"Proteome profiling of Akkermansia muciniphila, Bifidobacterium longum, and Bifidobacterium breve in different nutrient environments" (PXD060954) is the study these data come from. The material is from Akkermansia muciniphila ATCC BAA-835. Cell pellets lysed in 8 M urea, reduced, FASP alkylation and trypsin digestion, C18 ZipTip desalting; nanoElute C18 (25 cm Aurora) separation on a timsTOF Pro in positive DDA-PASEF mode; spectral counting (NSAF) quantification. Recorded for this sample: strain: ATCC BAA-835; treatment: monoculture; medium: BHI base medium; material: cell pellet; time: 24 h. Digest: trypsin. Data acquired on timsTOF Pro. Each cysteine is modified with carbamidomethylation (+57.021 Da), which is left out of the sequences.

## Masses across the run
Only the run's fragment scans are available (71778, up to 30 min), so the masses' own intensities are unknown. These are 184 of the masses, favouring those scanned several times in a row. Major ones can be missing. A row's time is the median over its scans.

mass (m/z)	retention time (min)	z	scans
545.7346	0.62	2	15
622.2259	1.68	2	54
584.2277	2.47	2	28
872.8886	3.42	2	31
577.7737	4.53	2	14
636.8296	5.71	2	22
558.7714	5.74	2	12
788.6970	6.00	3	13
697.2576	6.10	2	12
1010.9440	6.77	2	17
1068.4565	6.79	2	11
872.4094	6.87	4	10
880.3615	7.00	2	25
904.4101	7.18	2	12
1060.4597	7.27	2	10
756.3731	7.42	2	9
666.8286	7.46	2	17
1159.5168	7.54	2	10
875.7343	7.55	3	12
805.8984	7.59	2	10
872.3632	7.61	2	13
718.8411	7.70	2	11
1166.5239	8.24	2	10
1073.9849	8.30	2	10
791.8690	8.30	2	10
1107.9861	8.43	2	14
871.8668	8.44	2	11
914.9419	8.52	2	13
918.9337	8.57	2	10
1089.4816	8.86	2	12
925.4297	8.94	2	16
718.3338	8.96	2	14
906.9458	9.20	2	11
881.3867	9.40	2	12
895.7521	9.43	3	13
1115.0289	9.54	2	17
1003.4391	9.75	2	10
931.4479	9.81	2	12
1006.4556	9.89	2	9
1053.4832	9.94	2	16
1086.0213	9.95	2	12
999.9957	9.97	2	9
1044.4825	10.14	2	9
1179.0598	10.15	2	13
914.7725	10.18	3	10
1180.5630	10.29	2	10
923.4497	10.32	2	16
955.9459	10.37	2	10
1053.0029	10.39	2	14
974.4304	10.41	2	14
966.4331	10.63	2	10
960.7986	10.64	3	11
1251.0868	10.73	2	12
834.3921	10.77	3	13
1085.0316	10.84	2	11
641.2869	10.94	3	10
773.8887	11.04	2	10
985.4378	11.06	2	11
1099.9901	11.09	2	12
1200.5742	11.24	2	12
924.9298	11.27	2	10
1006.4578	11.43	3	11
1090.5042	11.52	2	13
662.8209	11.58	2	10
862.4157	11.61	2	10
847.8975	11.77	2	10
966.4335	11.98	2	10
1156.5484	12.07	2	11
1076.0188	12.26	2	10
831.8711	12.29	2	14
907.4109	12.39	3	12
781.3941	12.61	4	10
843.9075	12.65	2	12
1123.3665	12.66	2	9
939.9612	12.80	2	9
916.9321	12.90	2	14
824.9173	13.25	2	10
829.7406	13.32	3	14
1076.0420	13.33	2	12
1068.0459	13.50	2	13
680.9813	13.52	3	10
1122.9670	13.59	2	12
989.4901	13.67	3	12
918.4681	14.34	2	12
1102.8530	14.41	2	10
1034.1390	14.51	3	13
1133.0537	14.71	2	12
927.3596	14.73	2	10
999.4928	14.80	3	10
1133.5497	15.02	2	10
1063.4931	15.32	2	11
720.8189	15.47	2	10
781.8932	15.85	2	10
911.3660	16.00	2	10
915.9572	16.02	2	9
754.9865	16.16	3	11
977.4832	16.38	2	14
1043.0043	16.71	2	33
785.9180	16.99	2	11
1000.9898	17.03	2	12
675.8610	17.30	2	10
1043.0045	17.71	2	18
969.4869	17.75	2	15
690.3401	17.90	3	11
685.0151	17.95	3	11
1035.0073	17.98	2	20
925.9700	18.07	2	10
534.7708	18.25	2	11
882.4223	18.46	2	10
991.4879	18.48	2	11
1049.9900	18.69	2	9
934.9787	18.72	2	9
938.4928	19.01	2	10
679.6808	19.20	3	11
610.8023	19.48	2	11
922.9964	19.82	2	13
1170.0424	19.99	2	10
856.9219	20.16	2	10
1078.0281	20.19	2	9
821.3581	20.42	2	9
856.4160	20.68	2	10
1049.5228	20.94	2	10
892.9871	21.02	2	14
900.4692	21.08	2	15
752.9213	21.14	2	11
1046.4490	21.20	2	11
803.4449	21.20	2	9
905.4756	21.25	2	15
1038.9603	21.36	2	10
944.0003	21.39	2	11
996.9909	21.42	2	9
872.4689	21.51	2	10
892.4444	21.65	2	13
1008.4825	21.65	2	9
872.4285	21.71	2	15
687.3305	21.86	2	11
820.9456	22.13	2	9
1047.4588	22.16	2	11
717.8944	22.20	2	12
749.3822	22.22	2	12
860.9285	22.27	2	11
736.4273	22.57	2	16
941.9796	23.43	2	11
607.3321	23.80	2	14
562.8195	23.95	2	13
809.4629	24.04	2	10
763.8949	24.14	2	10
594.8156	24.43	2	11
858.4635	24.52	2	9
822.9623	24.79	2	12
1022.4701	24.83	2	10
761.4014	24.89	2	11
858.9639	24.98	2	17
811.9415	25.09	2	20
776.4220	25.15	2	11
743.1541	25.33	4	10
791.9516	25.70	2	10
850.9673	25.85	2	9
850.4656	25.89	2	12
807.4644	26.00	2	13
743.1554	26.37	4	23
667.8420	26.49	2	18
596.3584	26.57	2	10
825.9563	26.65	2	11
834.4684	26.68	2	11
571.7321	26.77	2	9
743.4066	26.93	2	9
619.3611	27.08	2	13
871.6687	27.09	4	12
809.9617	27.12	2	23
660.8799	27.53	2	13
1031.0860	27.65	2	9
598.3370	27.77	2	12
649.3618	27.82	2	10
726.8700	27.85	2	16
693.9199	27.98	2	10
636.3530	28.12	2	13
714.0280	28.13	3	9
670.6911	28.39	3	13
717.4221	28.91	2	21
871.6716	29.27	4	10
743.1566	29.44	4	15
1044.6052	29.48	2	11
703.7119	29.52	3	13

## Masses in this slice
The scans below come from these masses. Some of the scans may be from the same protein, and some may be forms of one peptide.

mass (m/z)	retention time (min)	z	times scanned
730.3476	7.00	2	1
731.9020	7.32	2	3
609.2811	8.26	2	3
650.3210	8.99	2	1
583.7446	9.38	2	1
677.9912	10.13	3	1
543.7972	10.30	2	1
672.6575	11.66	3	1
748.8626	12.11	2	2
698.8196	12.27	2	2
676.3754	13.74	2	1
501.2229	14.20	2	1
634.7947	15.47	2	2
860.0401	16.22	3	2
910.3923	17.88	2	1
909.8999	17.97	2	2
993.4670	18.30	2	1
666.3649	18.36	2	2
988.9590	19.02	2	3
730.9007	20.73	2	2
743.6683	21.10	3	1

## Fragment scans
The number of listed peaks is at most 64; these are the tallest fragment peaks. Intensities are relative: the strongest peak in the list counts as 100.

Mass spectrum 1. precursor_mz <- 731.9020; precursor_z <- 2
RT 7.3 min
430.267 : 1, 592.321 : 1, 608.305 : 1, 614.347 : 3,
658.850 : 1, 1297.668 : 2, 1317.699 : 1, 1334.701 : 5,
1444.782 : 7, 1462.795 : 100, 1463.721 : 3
Peak annotations: {"y4": 430.267, "y6 +PS": 614.347, "y14": 1334.701, "b6": 592.321, "b14^2": 658.850, "y14-17": 1317.699, "p": 1462.795}
Possible peptides:
1) KPASAHGVTPSPSVK (90%)
Source protein: Sulfatase (Amuc_0451, B2UNH7)

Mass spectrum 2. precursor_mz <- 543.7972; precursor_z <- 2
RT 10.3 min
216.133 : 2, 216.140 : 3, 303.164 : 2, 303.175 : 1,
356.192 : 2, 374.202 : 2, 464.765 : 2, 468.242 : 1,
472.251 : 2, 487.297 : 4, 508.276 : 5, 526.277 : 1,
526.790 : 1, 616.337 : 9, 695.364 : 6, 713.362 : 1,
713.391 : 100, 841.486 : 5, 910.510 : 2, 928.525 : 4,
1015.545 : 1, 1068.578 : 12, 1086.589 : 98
Peak annotations: {"y4": 487.297, "y5 +E": 616.337, "y7 +KP": 841.486, "y8 +S": 928.525, "y8^2": 464.765, "y9 +S": 1015.545, "y9^2": 508.276, "b4": 374.202, "b7 +PEL": 713.391, "y8-18": 910.510, "b4-18": 356.192, "b7-18": 695.364, "p": 1086.589, "int SK": 216.133, "int SSK": 303.164, "int PELQ": 468.242}
Possible peptides:
1) ASSKPELQAR (99%)
Source protein: Sulfatase (Amuc_0451, B2UNH7)

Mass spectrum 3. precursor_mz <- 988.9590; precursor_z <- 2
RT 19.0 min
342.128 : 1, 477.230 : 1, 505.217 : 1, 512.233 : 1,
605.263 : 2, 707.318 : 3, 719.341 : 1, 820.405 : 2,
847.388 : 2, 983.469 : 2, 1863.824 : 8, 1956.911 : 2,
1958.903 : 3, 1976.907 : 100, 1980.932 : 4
Peak annotations: {"y4": 505.217, "y6 +TT": 707.318, "y7 +L": 820.405, "y8 +Y": 983.469, "y16": 1863.824, "b5": 512.233, "b8 +AYT": 847.388, "p": 1976.907}
Possible peptides:
1) IPEDGAYTFYLTTDENK (90%)
Source protein: Sulfatase (Amuc_0451, B2UNH7)

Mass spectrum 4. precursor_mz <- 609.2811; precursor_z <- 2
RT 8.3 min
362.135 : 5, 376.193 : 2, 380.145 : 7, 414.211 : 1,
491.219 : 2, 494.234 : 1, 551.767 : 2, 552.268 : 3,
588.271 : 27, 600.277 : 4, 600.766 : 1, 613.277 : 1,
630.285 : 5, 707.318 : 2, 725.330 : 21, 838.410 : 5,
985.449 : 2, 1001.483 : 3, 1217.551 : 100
Peak annotations: {"y3 +NSR": 376.193, "y4 +D": 491.219, "y5 +P": 588.271, "y6 +H": 725.330, "y7 +I": 838.410, "y8 +Y": 1001.483, "y9^2 +T": 551.767, "b3 +DTY": 380.145, "b5 +IH": 630.285, "y6-18": 707.318, "b3-18": 362.135, "p-18^2": 600.277, "p-17^2": 600.766, "p": 1217.551, "int YIH": 414.211, "y9^2+i": 552.268}
Possible peptides:
1) DTYIHPDNSR (99%)
Source protein: Sulfatase (Amuc_0451, B2UNH7)

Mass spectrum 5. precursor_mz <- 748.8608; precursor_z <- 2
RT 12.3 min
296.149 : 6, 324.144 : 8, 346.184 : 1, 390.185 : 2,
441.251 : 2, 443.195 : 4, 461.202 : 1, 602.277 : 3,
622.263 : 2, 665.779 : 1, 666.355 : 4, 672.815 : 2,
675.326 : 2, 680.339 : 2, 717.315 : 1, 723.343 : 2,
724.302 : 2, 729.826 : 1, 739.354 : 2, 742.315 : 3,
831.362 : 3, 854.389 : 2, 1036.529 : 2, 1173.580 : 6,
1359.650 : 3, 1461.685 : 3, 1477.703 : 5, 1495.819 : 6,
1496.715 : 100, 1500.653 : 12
Peak annotations: {"y3 +FFK": 441.251, "y5 +PQ": 666.355, "y9": 1036.529, "y10 +H": 1173.580, "y11 +W": 1359.650, "y11^2": 680.339, "b2 +HW": 324.144, "b3 +H": 461.202, "b6 +GAQ": 717.315, "b7 +N": 831.362, "b10^2 +PQF": 602.277, "b3-18": 443.195, "a2": 296.149, "p": 1496.715}
Possible peptides:
1) HWHGAQNPQFFK (99%)
Source protein: Sulfatase (Amuc_0451, B2UNH7)

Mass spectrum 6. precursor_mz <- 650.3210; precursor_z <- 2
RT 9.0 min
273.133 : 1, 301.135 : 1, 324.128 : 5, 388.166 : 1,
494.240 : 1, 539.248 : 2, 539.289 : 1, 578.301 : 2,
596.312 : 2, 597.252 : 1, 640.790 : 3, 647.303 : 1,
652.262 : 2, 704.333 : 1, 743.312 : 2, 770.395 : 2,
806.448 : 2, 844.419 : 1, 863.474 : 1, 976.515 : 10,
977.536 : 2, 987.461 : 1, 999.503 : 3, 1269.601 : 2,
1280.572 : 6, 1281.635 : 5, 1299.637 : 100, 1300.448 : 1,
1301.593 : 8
Peak annotations: {"y7": 770.395, "y10 +SAA": 999.503, "b2 +HY": 301.135, "b3 +S": 388.166, "a2": 273.133}
Possible peptides:
1) HYSAAPVCAPAR (90%)
Source protein: Sulfatase (Amuc_0451, B2UNH7)

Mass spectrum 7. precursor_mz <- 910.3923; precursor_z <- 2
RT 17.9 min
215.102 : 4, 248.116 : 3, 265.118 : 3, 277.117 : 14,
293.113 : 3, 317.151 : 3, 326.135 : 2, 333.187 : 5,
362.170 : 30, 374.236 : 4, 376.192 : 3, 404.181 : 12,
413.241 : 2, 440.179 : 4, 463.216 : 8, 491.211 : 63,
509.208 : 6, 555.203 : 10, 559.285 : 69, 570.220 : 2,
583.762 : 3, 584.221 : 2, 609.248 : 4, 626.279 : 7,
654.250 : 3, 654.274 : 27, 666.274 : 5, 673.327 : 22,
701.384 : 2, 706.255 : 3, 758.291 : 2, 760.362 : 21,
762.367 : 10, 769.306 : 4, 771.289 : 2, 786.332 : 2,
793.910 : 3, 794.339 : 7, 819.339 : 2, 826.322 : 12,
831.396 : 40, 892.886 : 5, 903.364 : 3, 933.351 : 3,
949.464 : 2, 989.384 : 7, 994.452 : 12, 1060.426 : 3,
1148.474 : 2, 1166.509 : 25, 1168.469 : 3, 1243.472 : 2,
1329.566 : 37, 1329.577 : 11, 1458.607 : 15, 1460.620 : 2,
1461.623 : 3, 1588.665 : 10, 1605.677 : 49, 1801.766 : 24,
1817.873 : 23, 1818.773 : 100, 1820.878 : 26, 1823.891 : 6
Peak annotations: {"y2 +WK": 333.187, "y4 +PE": 559.285, "y5 +N": 673.327, "y6 +S": 760.362, "y7 +A": 831.396, "y8 +Y": 994.452, "y10 +N[Deamidated]G": 1166.509, "y10^2": 583.762, "y11 +Y": 1329.577, "y12 +E": 1458.607, "y13 +F": 1605.677, "b2 +DV": 215.102, "b3 +F": 362.170, "b4 +E": 491.211, "b5 +Y": 654.274, "b6 +N[Deamidated]": 769.306, "b7 +G": 826.322, "b8 +Y": 989.384, "b9 +A": 1060.426, "y13-17": 1588.665, "y13-18^2": 794.339, "b11-18": 1243.472, "a4": 463.216, "a5": 626.279, "int EY-28": 265.118, "int FE": 277.117, "int EY": 293.113, "int FEY": 440.179, "int FEYN[Deamidated]": 555.203}
Possible peptides:
1) DVFEYN[Deamidated]GYASNPEWK (99%)
Source protein: Sulfatase (Amuc_0451, B2UNH7)

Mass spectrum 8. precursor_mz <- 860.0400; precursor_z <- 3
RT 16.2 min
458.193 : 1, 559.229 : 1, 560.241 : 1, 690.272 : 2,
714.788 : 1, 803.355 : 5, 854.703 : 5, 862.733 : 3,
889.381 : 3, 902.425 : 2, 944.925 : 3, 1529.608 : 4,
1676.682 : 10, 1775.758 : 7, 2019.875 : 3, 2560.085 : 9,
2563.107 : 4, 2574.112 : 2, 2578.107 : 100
Peak annotations: {"y14^2": 714.788, "y15 +T": 1529.608, "y16 +F": 1676.682, "y17 +V": 1775.758, "y18^2 +I": 944.925, "y19 +M": 2019.875, "b4": 458.193, "b5 +T": 559.229, "b6 +M": 690.272, "b7 +I": 803.355, "b8 +V": 902.425, "y6-18": 560.241, "p": 2578.107}
Possible peptides:
1) IDDNTMIVFTSDNGPHNEGGSDSR (90%)
Source protein: Sulfatase (Amuc_0451, B2UNH7)

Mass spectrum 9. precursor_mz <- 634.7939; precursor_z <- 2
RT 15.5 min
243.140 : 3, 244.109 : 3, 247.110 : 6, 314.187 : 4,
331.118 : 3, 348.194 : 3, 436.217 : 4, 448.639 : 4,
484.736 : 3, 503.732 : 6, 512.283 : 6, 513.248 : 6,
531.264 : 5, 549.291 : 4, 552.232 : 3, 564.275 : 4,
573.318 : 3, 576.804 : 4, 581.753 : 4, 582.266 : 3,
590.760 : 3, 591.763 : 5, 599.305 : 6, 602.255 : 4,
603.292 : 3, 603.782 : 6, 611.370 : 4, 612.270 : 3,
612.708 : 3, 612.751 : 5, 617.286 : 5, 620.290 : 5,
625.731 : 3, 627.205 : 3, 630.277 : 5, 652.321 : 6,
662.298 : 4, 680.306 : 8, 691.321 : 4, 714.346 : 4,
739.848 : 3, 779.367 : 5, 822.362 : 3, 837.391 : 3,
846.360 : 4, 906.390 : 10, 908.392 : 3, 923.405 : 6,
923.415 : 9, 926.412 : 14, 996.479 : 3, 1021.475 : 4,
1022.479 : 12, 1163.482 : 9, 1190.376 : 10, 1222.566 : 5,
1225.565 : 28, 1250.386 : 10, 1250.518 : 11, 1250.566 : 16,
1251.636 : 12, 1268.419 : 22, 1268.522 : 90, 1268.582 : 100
Peak annotations: {"y2 +PM": 247.110, "y10": 926.412, "y11^2 +V": 513.248, "b2 +WG": 244.109, "b10": 923.415, "b11 +V": 1022.479, "y6-18": 680.306, "y10-18": 908.392, "b10-17": 906.390, "p": 1268.582}
Possible peptides:
1) WGVGGGGQSHVPM (60%)
Source protein: Sulfatase (Amuc_0451, B2UNH7), if the peptide is right

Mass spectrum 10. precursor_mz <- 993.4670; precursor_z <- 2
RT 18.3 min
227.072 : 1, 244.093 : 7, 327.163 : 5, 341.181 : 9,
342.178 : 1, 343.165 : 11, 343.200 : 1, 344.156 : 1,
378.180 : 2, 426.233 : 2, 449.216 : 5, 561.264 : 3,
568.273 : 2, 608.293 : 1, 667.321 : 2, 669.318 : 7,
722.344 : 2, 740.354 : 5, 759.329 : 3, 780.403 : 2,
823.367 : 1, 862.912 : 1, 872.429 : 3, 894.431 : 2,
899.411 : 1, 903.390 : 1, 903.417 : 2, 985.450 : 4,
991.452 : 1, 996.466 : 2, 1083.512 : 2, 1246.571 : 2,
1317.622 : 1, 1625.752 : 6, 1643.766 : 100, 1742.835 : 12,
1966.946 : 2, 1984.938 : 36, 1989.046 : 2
Peak annotations: {"y3 +CAK": 378.180, "y4 +A": 449.216, "y6 +FA": 667.321, "y7 +L": 780.403, "y10 +STD": 1083.512, "y11 +Y": 1246.571, "y12 +A": 1317.622, "y15 +PQT": 1643.766, "y16 +V": 1742.835, "b2 +DQ": 244.093, "b3 +V": 343.165, "b5 +PQ": 568.273, "b6 +T": 669.318, "b7 +A": 740.354, "b8 +Y": 903.417, "y15-18": 1625.752, "y16-18^2": 862.912, "b7-18": 722.344, "int PQT": 327.163, "int VPQT": 426.233, "int PQTAY": 561.264}
Possible peptides:
1) DQVPQTAYSTDLFAACAK (99%)
Source protein: Sulfatase (Amuc_0451, B2UNH7)

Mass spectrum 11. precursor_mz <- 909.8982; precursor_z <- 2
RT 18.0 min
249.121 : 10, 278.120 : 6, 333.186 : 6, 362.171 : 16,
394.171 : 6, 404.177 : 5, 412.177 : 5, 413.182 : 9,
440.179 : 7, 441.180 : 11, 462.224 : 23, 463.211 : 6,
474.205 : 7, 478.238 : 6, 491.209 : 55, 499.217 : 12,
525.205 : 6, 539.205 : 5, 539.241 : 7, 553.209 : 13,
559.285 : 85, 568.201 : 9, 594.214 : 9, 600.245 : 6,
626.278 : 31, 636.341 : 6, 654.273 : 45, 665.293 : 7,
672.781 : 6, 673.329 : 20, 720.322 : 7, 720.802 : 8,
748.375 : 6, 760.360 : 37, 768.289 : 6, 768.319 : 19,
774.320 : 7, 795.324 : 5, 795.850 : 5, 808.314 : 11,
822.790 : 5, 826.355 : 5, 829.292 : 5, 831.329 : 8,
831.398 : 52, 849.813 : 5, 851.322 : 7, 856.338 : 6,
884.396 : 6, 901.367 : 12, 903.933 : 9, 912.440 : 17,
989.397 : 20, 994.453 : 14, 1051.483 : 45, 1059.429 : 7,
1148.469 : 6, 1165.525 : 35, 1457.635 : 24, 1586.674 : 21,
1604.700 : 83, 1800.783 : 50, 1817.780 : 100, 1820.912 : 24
Compared with scan 7, the neutral mass is about 0.99 Da lighter. Recurring here: that scan's b3, b4, b5, y4, y5, y6, y7 and y8. Moved by the same mass: that scan's b6 to 768.319, b9 to 1059.429, y10 to 1165.525, y12 to 1457.635, y13 to 1604.700.
Peak annotations: {"y4": 559.285, "y5 +N": 673.329, "y6 +S": 760.360, "y7 +A": 831.398, "y8 +Y": 994.453, "y9 +G": 1051.483, "y10 +N": 1165.525, "y12 +EY": 1457.635, "y13 +F": 1604.700, "b3 +DVF": 362.171, "b4 +E": 491.209, "b5 +Y": 654.273, "b6 +N": 768.319, "b9 +GYA": 1059.429, "y12-18^2": 720.322, "y12-17^2": 720.802, "y13-18": 1586.674, "b7-17": 808.314, "a5": 626.278, "int PEW": 413.182, "int FEY": 440.179}
Possible peptides:
1) DVFEYNGYASNPEWK (99%)
Source protein: Sulfatase (Amuc_0451, B2UNH7)

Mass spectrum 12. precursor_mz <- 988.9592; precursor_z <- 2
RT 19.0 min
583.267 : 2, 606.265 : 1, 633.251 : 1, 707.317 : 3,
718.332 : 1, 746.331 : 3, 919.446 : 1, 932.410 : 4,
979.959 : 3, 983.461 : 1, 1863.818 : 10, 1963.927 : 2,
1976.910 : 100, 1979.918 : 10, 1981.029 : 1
The same precursor as scan 3 and at about the same time. Shared peaks include scan 3's y6, y8 and y16.
Peak annotations: {"y5": 606.265, "y6 +T": 707.317, "y8 +YL": 983.461, "y16": 1863.818, "y16^2": 932.410, "b6": 583.267, "b7 +Y": 746.331, "a7": 718.332, "p": 1976.910}
Possible peptides:
1) IPEDGAYTFYLTTDENK (90%)
Source protein: Sulfatase (Amuc_0451, B2UNH7)

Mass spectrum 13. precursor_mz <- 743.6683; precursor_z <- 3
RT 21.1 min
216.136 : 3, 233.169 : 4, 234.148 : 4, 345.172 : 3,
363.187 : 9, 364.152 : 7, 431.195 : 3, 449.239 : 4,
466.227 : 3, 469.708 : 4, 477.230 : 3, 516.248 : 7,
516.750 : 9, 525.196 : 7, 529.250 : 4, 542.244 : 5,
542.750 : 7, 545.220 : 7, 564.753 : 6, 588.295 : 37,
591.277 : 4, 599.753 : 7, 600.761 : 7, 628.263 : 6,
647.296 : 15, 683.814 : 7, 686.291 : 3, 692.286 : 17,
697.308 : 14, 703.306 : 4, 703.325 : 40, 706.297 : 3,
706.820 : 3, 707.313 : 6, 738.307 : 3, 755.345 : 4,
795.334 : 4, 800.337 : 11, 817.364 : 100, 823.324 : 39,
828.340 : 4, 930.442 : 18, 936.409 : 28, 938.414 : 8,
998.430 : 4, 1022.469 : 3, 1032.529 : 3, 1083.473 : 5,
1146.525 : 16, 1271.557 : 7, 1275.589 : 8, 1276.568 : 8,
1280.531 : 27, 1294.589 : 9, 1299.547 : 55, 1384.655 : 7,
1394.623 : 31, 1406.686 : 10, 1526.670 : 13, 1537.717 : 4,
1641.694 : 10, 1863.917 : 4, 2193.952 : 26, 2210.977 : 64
Peak annotations: {"y2 +SK": 234.148, "y3 +E": 363.187, "y5 +PQ": 588.295, "y6 +D": 703.325, "y7 +N": 817.364, "y8 +L": 930.442, "y9^2 +T": 516.248, "y10 +D": 1146.525, "y11^2 +F": 647.296, "y12 +I": 1406.686, "y13 +M": 1537.717, "b5": 545.220, "b6 +F": 692.286, "b7 +M": 823.324, "b8 +I": 936.409, "b9 +F": 1083.473, "b9^2": 542.244, "b10^2 +D": 599.753, "b11 +T": 1299.547, "b12^2 +L": 706.820, "b13 +N": 1526.670, "b14 +D": 1641.694, "b17^2 +PQE": 998.430, "y2-18": 216.136, "y3-18": 345.172, "y6-17": 686.291, "y7-17": 800.337, "y10-18^2": 564.753, "y11-18": 1275.589, "y11-17": 1276.568, "b12-18": 1394.623, "a7": 795.334, "a11": 1271.557, "int IFDT": 477.230, "y9^2+i": 516.750}
Possible peptides:
1) DADKDFMIFDTLNDPQESK (99%)
Source protein: Sulfatase (Amuc_0451, B2UNH7)

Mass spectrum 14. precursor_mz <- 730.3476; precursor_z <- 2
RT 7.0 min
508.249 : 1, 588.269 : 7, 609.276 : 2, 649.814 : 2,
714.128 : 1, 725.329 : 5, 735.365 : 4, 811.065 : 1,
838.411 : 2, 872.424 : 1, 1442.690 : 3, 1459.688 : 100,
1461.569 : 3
Relative to scan 4, this peptide measures about 242.13 Da heavier. The peaks in common include that scan's y5, y6 and y7. Moved by the same mass: scan 4's b5 to 872.424 (b7 here).
Peak annotations: {"y5": 588.269, "y6 +H": 725.329, "y7 +I": 838.411, "y10^2 +DTY": 609.276, "b6": 735.365, "b7 +H": 872.424, "p": 1459.688}
Possible peptides:
1) NKDTYIHPDNSR (90%)
Source protein: Sulfatase (Amuc_0451, B2UNH7)

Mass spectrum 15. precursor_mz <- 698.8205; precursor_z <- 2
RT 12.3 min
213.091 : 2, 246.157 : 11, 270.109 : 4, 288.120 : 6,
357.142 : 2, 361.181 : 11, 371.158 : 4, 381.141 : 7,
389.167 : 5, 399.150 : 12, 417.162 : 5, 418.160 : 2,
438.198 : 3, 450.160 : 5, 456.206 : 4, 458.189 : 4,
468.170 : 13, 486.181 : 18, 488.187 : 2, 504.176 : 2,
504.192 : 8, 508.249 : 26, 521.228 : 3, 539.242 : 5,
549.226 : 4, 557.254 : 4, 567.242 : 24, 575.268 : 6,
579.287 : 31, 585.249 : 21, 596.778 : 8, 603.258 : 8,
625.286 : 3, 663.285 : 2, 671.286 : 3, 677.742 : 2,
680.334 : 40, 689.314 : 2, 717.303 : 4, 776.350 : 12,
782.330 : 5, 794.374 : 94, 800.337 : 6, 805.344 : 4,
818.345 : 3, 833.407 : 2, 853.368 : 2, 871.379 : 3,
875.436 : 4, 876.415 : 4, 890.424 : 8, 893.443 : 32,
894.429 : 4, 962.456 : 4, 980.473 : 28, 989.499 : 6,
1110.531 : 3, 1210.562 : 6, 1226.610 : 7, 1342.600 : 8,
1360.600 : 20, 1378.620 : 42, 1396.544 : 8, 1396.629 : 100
Peak annotations: {"y2 +AR": 246.157, "y3 +D": 361.181, "y4 +F": 508.249, "y5 +A": 579.287, "y6 +T": 680.334, "y7 +N": 794.374, "y8 +V": 893.443, "y9 +S": 980.473, "y11 +TE": 1210.562, "b3 +EGT": 288.120, "b4 +E": 417.162, "b5 +S": 504.192, "b6 +V": 603.258, "b7 +N": 717.303, "b8 +T": 818.345, "y8-18": 875.436, "y8-17": 876.415, "y9-18": 962.456, "y11-18^2": 596.778, "y12-18^2": 625.286, "b3-18": 270.109, "b4-18": 399.150, "b5-18": 486.181, "b6-18": 585.249, "b8-18": 800.337, "b9-18": 871.379, "a4": 389.167, "a6": 575.268, "p": 1396.629}
Possible peptides:
1) EGTESVNTAFDAR (99%)
Source protein: Sulfatase (Amuc_0451, B2UNH7)

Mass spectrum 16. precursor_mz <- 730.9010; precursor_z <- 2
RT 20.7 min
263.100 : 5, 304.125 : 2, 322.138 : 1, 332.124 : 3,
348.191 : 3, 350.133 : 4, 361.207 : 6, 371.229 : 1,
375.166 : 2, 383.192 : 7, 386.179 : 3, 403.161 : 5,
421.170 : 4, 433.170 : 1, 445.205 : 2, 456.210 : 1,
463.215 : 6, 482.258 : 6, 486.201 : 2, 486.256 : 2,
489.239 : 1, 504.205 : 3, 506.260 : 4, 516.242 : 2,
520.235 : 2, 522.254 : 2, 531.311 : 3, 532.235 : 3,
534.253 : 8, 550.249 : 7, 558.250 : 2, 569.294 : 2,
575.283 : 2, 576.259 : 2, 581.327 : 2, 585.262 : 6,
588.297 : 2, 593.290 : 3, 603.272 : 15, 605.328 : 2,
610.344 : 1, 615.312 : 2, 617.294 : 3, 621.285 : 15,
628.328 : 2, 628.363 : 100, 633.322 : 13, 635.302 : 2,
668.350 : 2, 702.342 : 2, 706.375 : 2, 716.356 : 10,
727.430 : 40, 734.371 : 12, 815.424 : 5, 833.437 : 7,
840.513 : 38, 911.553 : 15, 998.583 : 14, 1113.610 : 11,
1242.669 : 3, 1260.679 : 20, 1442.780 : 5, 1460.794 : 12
Peak annotations: {"y3 +DVK": 361.207, "y5 +AV": 531.311, "y6 +P": 628.363, "y7 +V": 727.430, "y8 +L": 840.513, "y9 +A": 911.553, "y10 +S": 998.583, "y11 +D": 1113.610, "y12 +F": 1260.679, "b3 +TVF": 348.191, "b4 +D": 463.215, "b5 +S": 550.249, "b6 +A": 621.285, "b7 +L": 734.371, "b8 +V": 833.437, "y12-18": 1242.669, "b4-18": 445.205, "b5-18": 532.235, "b6-18": 603.272, "b7-18": 716.356, "b8-18": 815.424, "a5": 522.254, "a6": 593.290, "a7": 706.375, "p": 1460.794, "int FD": 263.100, "int FDS-18": 332.124, "int FDS": 350.133, "int SALV": 371.229, "int PAVD": 383.192, "int FDSA": 421.170, "int PAVDV": 482.258}
Possible peptides:
1) TVFDSALVPAVDVK (99%)
Source protein: Sulfatase (Amuc_0451, B2UNH7)

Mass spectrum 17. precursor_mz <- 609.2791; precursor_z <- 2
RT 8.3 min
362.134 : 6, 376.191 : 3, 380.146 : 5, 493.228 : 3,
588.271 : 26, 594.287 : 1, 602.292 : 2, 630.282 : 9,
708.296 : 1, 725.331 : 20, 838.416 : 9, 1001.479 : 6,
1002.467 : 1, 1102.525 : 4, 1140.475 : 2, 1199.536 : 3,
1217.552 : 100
Same precursor as scan 4 and at about the same time. The peaks in common include that scan's b3, b5, y3, y5, y6, y7 and y8.
Peak annotations: {"y3 +NSR": 376.191, "y5 +PD": 588.271, "y6 +H": 725.331, "y7 +I": 838.416, "y8 +Y": 1001.479, "y9 +T": 1102.525, "b3 +DTY": 380.146, "b4 +I": 493.228, "b5 +H": 630.282, "y6-17": 708.296, "b3-18": 362.134, "a5": 602.292, "p": 1217.552}
Possible peptides:
1) DTYIHPDNSR (99%)
Source protein: Sulfatase (Amuc_0451, B2UNH7)

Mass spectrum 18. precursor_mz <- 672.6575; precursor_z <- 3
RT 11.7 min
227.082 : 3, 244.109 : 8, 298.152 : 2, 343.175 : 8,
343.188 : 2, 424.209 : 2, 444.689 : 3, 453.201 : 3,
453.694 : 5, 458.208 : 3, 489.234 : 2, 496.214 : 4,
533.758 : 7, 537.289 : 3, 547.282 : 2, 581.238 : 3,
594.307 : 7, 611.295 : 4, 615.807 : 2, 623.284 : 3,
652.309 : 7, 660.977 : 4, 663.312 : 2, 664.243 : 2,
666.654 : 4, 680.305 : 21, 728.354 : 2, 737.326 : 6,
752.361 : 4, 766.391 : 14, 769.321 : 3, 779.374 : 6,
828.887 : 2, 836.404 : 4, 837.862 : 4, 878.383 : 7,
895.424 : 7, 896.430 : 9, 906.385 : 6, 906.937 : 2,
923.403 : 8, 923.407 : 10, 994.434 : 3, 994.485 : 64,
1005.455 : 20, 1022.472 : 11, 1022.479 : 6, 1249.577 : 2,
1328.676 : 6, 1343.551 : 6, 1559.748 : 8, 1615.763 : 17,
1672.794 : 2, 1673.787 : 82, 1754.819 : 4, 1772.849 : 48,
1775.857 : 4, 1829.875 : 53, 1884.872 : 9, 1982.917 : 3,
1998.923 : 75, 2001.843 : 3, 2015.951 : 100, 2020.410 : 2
Peak annotations: {"y4": 537.289, "y5 +G": 594.307, "y7 +TA": 766.391, "y9 +PM": 994.485, "y10^2 +V": 547.282, "y11^2 +H": 615.807, "y15": 1559.748, "y17 +GG": 1673.787, "y18 +V": 1772.849, "y19 +G": 1829.875, "b2 +WG": 244.109, "b3 +V": 343.175, "b10": 923.407, "b11 +V": 1022.479, "y9-17^2": 489.234, "y17-17^2": 828.887, "y19-17^2": 906.937, "b9-17": 769.321, "b10-17": 906.385, "b10-18^2": 453.201, "b10-17^2": 453.694, "b11-17": 1005.455, "p-18^3": 666.654, "p": 2015.951, "int PMTAG": 458.208}
Possible peptides:
1) WGVGGGGQSHVPMTAGPHQR (99%)
Source protein: Sulfatase (Amuc_0451, B2UNH7)

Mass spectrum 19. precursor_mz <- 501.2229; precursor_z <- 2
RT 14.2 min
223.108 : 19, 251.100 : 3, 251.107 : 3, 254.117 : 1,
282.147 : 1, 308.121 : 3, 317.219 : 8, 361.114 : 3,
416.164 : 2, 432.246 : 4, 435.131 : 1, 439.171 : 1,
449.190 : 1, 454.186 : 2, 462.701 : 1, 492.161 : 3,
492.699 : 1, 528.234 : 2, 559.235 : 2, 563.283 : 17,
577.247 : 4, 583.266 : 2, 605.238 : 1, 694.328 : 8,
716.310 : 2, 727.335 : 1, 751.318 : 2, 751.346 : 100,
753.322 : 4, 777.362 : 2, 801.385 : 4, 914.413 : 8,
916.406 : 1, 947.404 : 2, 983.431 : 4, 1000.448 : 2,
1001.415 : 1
Peak annotations: {"y3 +GIK": 317.219, "y4 +D": 432.246, "y5 +M": 563.283, "y5^2": 282.147, "y6 +M": 694.328, "y7 +G": 751.346, "y8 +Y": 914.413, "b2 +SY": 251.100, "b3 +G": 308.121, "b4 +M": 439.171, "y8-17^2": 449.190, "a2": 223.108}
Possible peptides:
1) SYGMMDGIK (99%)
Source protein: Sulfatase (Amuc_0451, B2UNH7)

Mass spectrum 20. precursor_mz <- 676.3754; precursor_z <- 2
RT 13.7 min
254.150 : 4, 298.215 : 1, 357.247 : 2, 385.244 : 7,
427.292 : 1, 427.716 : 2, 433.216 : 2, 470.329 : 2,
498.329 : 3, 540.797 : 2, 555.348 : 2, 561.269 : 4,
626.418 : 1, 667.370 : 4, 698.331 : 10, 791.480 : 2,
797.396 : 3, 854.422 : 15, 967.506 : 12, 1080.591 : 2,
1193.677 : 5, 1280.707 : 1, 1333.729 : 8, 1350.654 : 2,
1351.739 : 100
Peak annotations: {"y4": 433.216, "y5 +Q": 561.269, "y6 +H": 698.331, "y7 +V": 797.396, "y8 +G": 854.422, "y8^2": 427.716, "y9 +L": 967.506, "y10 +L": 1080.591, "y10^2": 540.797, "y11 +L": 1193.677, "y12 +S": 1280.707, "b4": 385.244, "b5 +L": 498.329, "b6 +G": 555.348, "b8 +VH": 791.480, "b3-18": 254.150, "a4": 357.247, "p-18^2": 667.370, "p": 1351.739, "int SLLL": 427.292}
Possible peptides:
1) ASLLLGVHQGNSR (99%)
Source protein: Sulfatase (Amuc_0451, B2UNH7)

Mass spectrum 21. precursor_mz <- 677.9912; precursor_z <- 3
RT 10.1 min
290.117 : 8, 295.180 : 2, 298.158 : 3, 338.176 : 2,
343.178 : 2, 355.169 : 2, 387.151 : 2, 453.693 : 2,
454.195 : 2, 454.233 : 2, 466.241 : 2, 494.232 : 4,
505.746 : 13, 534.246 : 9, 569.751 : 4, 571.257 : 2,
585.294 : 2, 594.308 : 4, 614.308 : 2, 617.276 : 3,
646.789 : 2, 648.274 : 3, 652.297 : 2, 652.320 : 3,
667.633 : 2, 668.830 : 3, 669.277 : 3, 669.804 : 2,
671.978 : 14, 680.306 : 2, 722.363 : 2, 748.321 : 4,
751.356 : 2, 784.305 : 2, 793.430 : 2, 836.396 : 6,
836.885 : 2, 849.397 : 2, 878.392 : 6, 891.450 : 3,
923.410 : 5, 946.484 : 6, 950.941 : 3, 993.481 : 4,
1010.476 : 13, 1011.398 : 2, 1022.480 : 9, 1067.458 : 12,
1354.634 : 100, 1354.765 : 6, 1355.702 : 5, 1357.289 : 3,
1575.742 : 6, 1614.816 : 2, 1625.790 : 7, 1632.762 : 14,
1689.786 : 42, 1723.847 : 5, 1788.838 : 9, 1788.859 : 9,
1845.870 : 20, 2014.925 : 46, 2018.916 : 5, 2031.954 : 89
Against scan 18, this peptide measures about 16.00 Da heavier. Recurring here: that scan's b3, b10, b11 and y5. Moved by the same mass: scan 18's y9 to 1010.476, y15 to 1575.742, y17 to 1689.786, y18 to 1788.859, y19 to 1845.870.
Peak annotations: {"y5": 594.308, "y9": 1010.476, "y9^2": 505.746, "y15": 1575.742, "y16 +G": 1632.762, "y17 +G": 1689.786, "y18 +V": 1788.859, "y19 +G": 1845.870, "b3 +WGV": 343.178, "b7": 571.257, "b10 +QSH": 923.410, "b11 +V": 1022.480, "y9-64": 946.484, "y14-17^2": 751.356, "y17-64": 1625.790, "y17-18^2": 836.396, "y17-17^2": 836.885, "b10-17^2": 453.693, "p-18^3": 671.978, "p": 2031.954}
Possible peptides:
1) WGVGGGGQSHVPM[Oxidation]TAGPHQR (90%)
Source protein: Sulfatase (Amuc_0451, B2UNH7)

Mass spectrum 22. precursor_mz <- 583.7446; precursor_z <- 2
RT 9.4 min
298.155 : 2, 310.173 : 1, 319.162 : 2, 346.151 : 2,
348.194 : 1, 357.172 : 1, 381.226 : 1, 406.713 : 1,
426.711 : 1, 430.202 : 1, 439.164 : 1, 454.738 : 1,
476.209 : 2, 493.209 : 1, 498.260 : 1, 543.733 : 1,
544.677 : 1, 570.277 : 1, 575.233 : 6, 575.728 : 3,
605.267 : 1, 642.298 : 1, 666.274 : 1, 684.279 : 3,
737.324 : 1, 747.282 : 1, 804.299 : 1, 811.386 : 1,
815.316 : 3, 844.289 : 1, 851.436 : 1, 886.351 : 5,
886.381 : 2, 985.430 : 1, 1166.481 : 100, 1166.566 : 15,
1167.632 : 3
Peak annotations: {"b5": 747.282, "b6 +G": 804.299, "y3-17": 346.151, "b7-17": 844.289, "p-17^2": 575.233, "p": 1166.481}
Possible peptides:
1) RDCWEGGMR (35%)
Source protein: Sulfatase (Amuc_0451, B2UNH7), if the peptide is right

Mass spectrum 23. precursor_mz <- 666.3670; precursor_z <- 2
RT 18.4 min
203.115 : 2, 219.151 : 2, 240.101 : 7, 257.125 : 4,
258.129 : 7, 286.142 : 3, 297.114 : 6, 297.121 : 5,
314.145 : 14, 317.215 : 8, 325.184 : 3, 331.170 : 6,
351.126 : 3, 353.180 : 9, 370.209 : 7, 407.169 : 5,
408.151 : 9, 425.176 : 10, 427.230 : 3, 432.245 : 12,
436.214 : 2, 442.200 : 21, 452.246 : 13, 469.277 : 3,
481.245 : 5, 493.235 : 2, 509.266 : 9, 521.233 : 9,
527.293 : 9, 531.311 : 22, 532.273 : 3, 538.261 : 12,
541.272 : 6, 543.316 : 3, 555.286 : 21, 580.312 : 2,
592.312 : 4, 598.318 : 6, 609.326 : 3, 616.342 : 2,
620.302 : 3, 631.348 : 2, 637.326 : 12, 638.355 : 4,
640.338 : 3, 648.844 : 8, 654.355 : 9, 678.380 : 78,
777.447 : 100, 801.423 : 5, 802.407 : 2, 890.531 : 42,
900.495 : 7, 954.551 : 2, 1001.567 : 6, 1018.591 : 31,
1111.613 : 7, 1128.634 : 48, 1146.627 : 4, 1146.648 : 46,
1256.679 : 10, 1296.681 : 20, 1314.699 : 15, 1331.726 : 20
Peak annotations: {"y3 +GLK": 317.215, "y4 +D": 432.245, "y5 +V": 531.311, "y6 +F": 678.380, "y7 +V": 777.447, "y8 +I": 890.531, "y9 +Q": 1018.591, "y10 +Q": 1146.648, "b3 +GQQ": 314.145, "b4 +Q": 442.200, "b5 +I": 555.286, "b6 +V": 654.355, "b7 +F": 801.423, "b8 +V": 900.495, "y9-17": 1001.567, "y10-18": 1128.634, "b3-17": 297.121, "b4-17": 425.176, "b5-17": 538.261, "b6-17": 637.326, "a5": 527.293, "p": 1331.726, "int QQ": 257.125, "int QQI": 370.209, "int QQIV": 469.277}
Possible peptides:
1) GQQQIVFVDGLK (99%)
Source protein: Sulfatase (Amuc_0451, B2UNH7)

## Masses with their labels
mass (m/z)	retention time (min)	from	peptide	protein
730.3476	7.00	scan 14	NKDTYIHPDNSR	Sulfatase (B2UNH7)
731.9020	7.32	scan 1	KPASAHGVTPSPSVK	Sulfatase (B2UNH7)
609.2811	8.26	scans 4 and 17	DTYIHPDNSR	Sulfatase (B2UNH7)
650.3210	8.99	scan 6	HYSAAPVCAPAR	Sulfatase (B2UNH7)
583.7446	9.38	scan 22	RDCWEGGMR (only a guess)	Sulfatase (B2UNH7), if the peptide is right
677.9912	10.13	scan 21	WGVGGGGQSHVPM[Oxidation]TAGPHQR	Sulfatase (B2UNH7)
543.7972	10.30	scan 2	ASSKPELQAR	Sulfatase (B2UNH7)
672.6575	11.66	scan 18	WGVGGGGQSHVPMTAGPHQR	Sulfatase (B2UNH7)
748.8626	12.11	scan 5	HWHGAQNPQFFK	Sulfatase (B2UNH7)
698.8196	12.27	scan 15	EGTESVNTAFDAR	Sulfatase (B2UNH7)
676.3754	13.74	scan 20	ASLLLGVHQGNSR	Sulfatase (B2UNH7)
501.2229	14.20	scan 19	SYGMMDGIK	Sulfatase (B2UNH7)
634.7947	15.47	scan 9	WGVGGGGQSHVPM (uncertain)	Sulfatase (B2UNH7), if the peptide is right
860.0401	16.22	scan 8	IDDNTMIVFTSDNGPHNEGGSDSR	Sulfatase (B2UNH7)
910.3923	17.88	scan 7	DVFEYN[Deamidated]GYASNPEWK	Sulfatase (B2UNH7)
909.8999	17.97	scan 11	DVFEYNGYASNPEWK	Sulfatase (B2UNH7)
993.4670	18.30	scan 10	DQVPQTAYSTDLFAACAK	Sulfatase (B2UNH7)
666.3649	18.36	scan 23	GQQQIVFVDGLK	Sulfatase (B2UNH7)
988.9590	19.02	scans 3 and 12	IPEDGAYTFYLTTDENK	Sulfatase (B2UNH7)
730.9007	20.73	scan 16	TVFDSALVPAVDVK	Sulfatase (B2UNH7)
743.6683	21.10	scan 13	DADKDFMIFDTLNDPQESK	Sulfatase (B2UNH7)

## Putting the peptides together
- Scans 1, 2, 3, 4, 5, 6, 7, 8, 10, 11, 12, 13, 14, 15, 16, 17, 18, 19, 20, 21 and 23: 17 peptides of Sulfatase (Amuc_0451, B2UNH7). These scans cover residues 90-114, 148-167, 191-205, 209-226, 279-291, 295-306, 338-382, 480-491, 499-517, 520-529, 546-559, 586-600 and 617-633 of its 719 residues. Scans 9 and 22 may belong here too.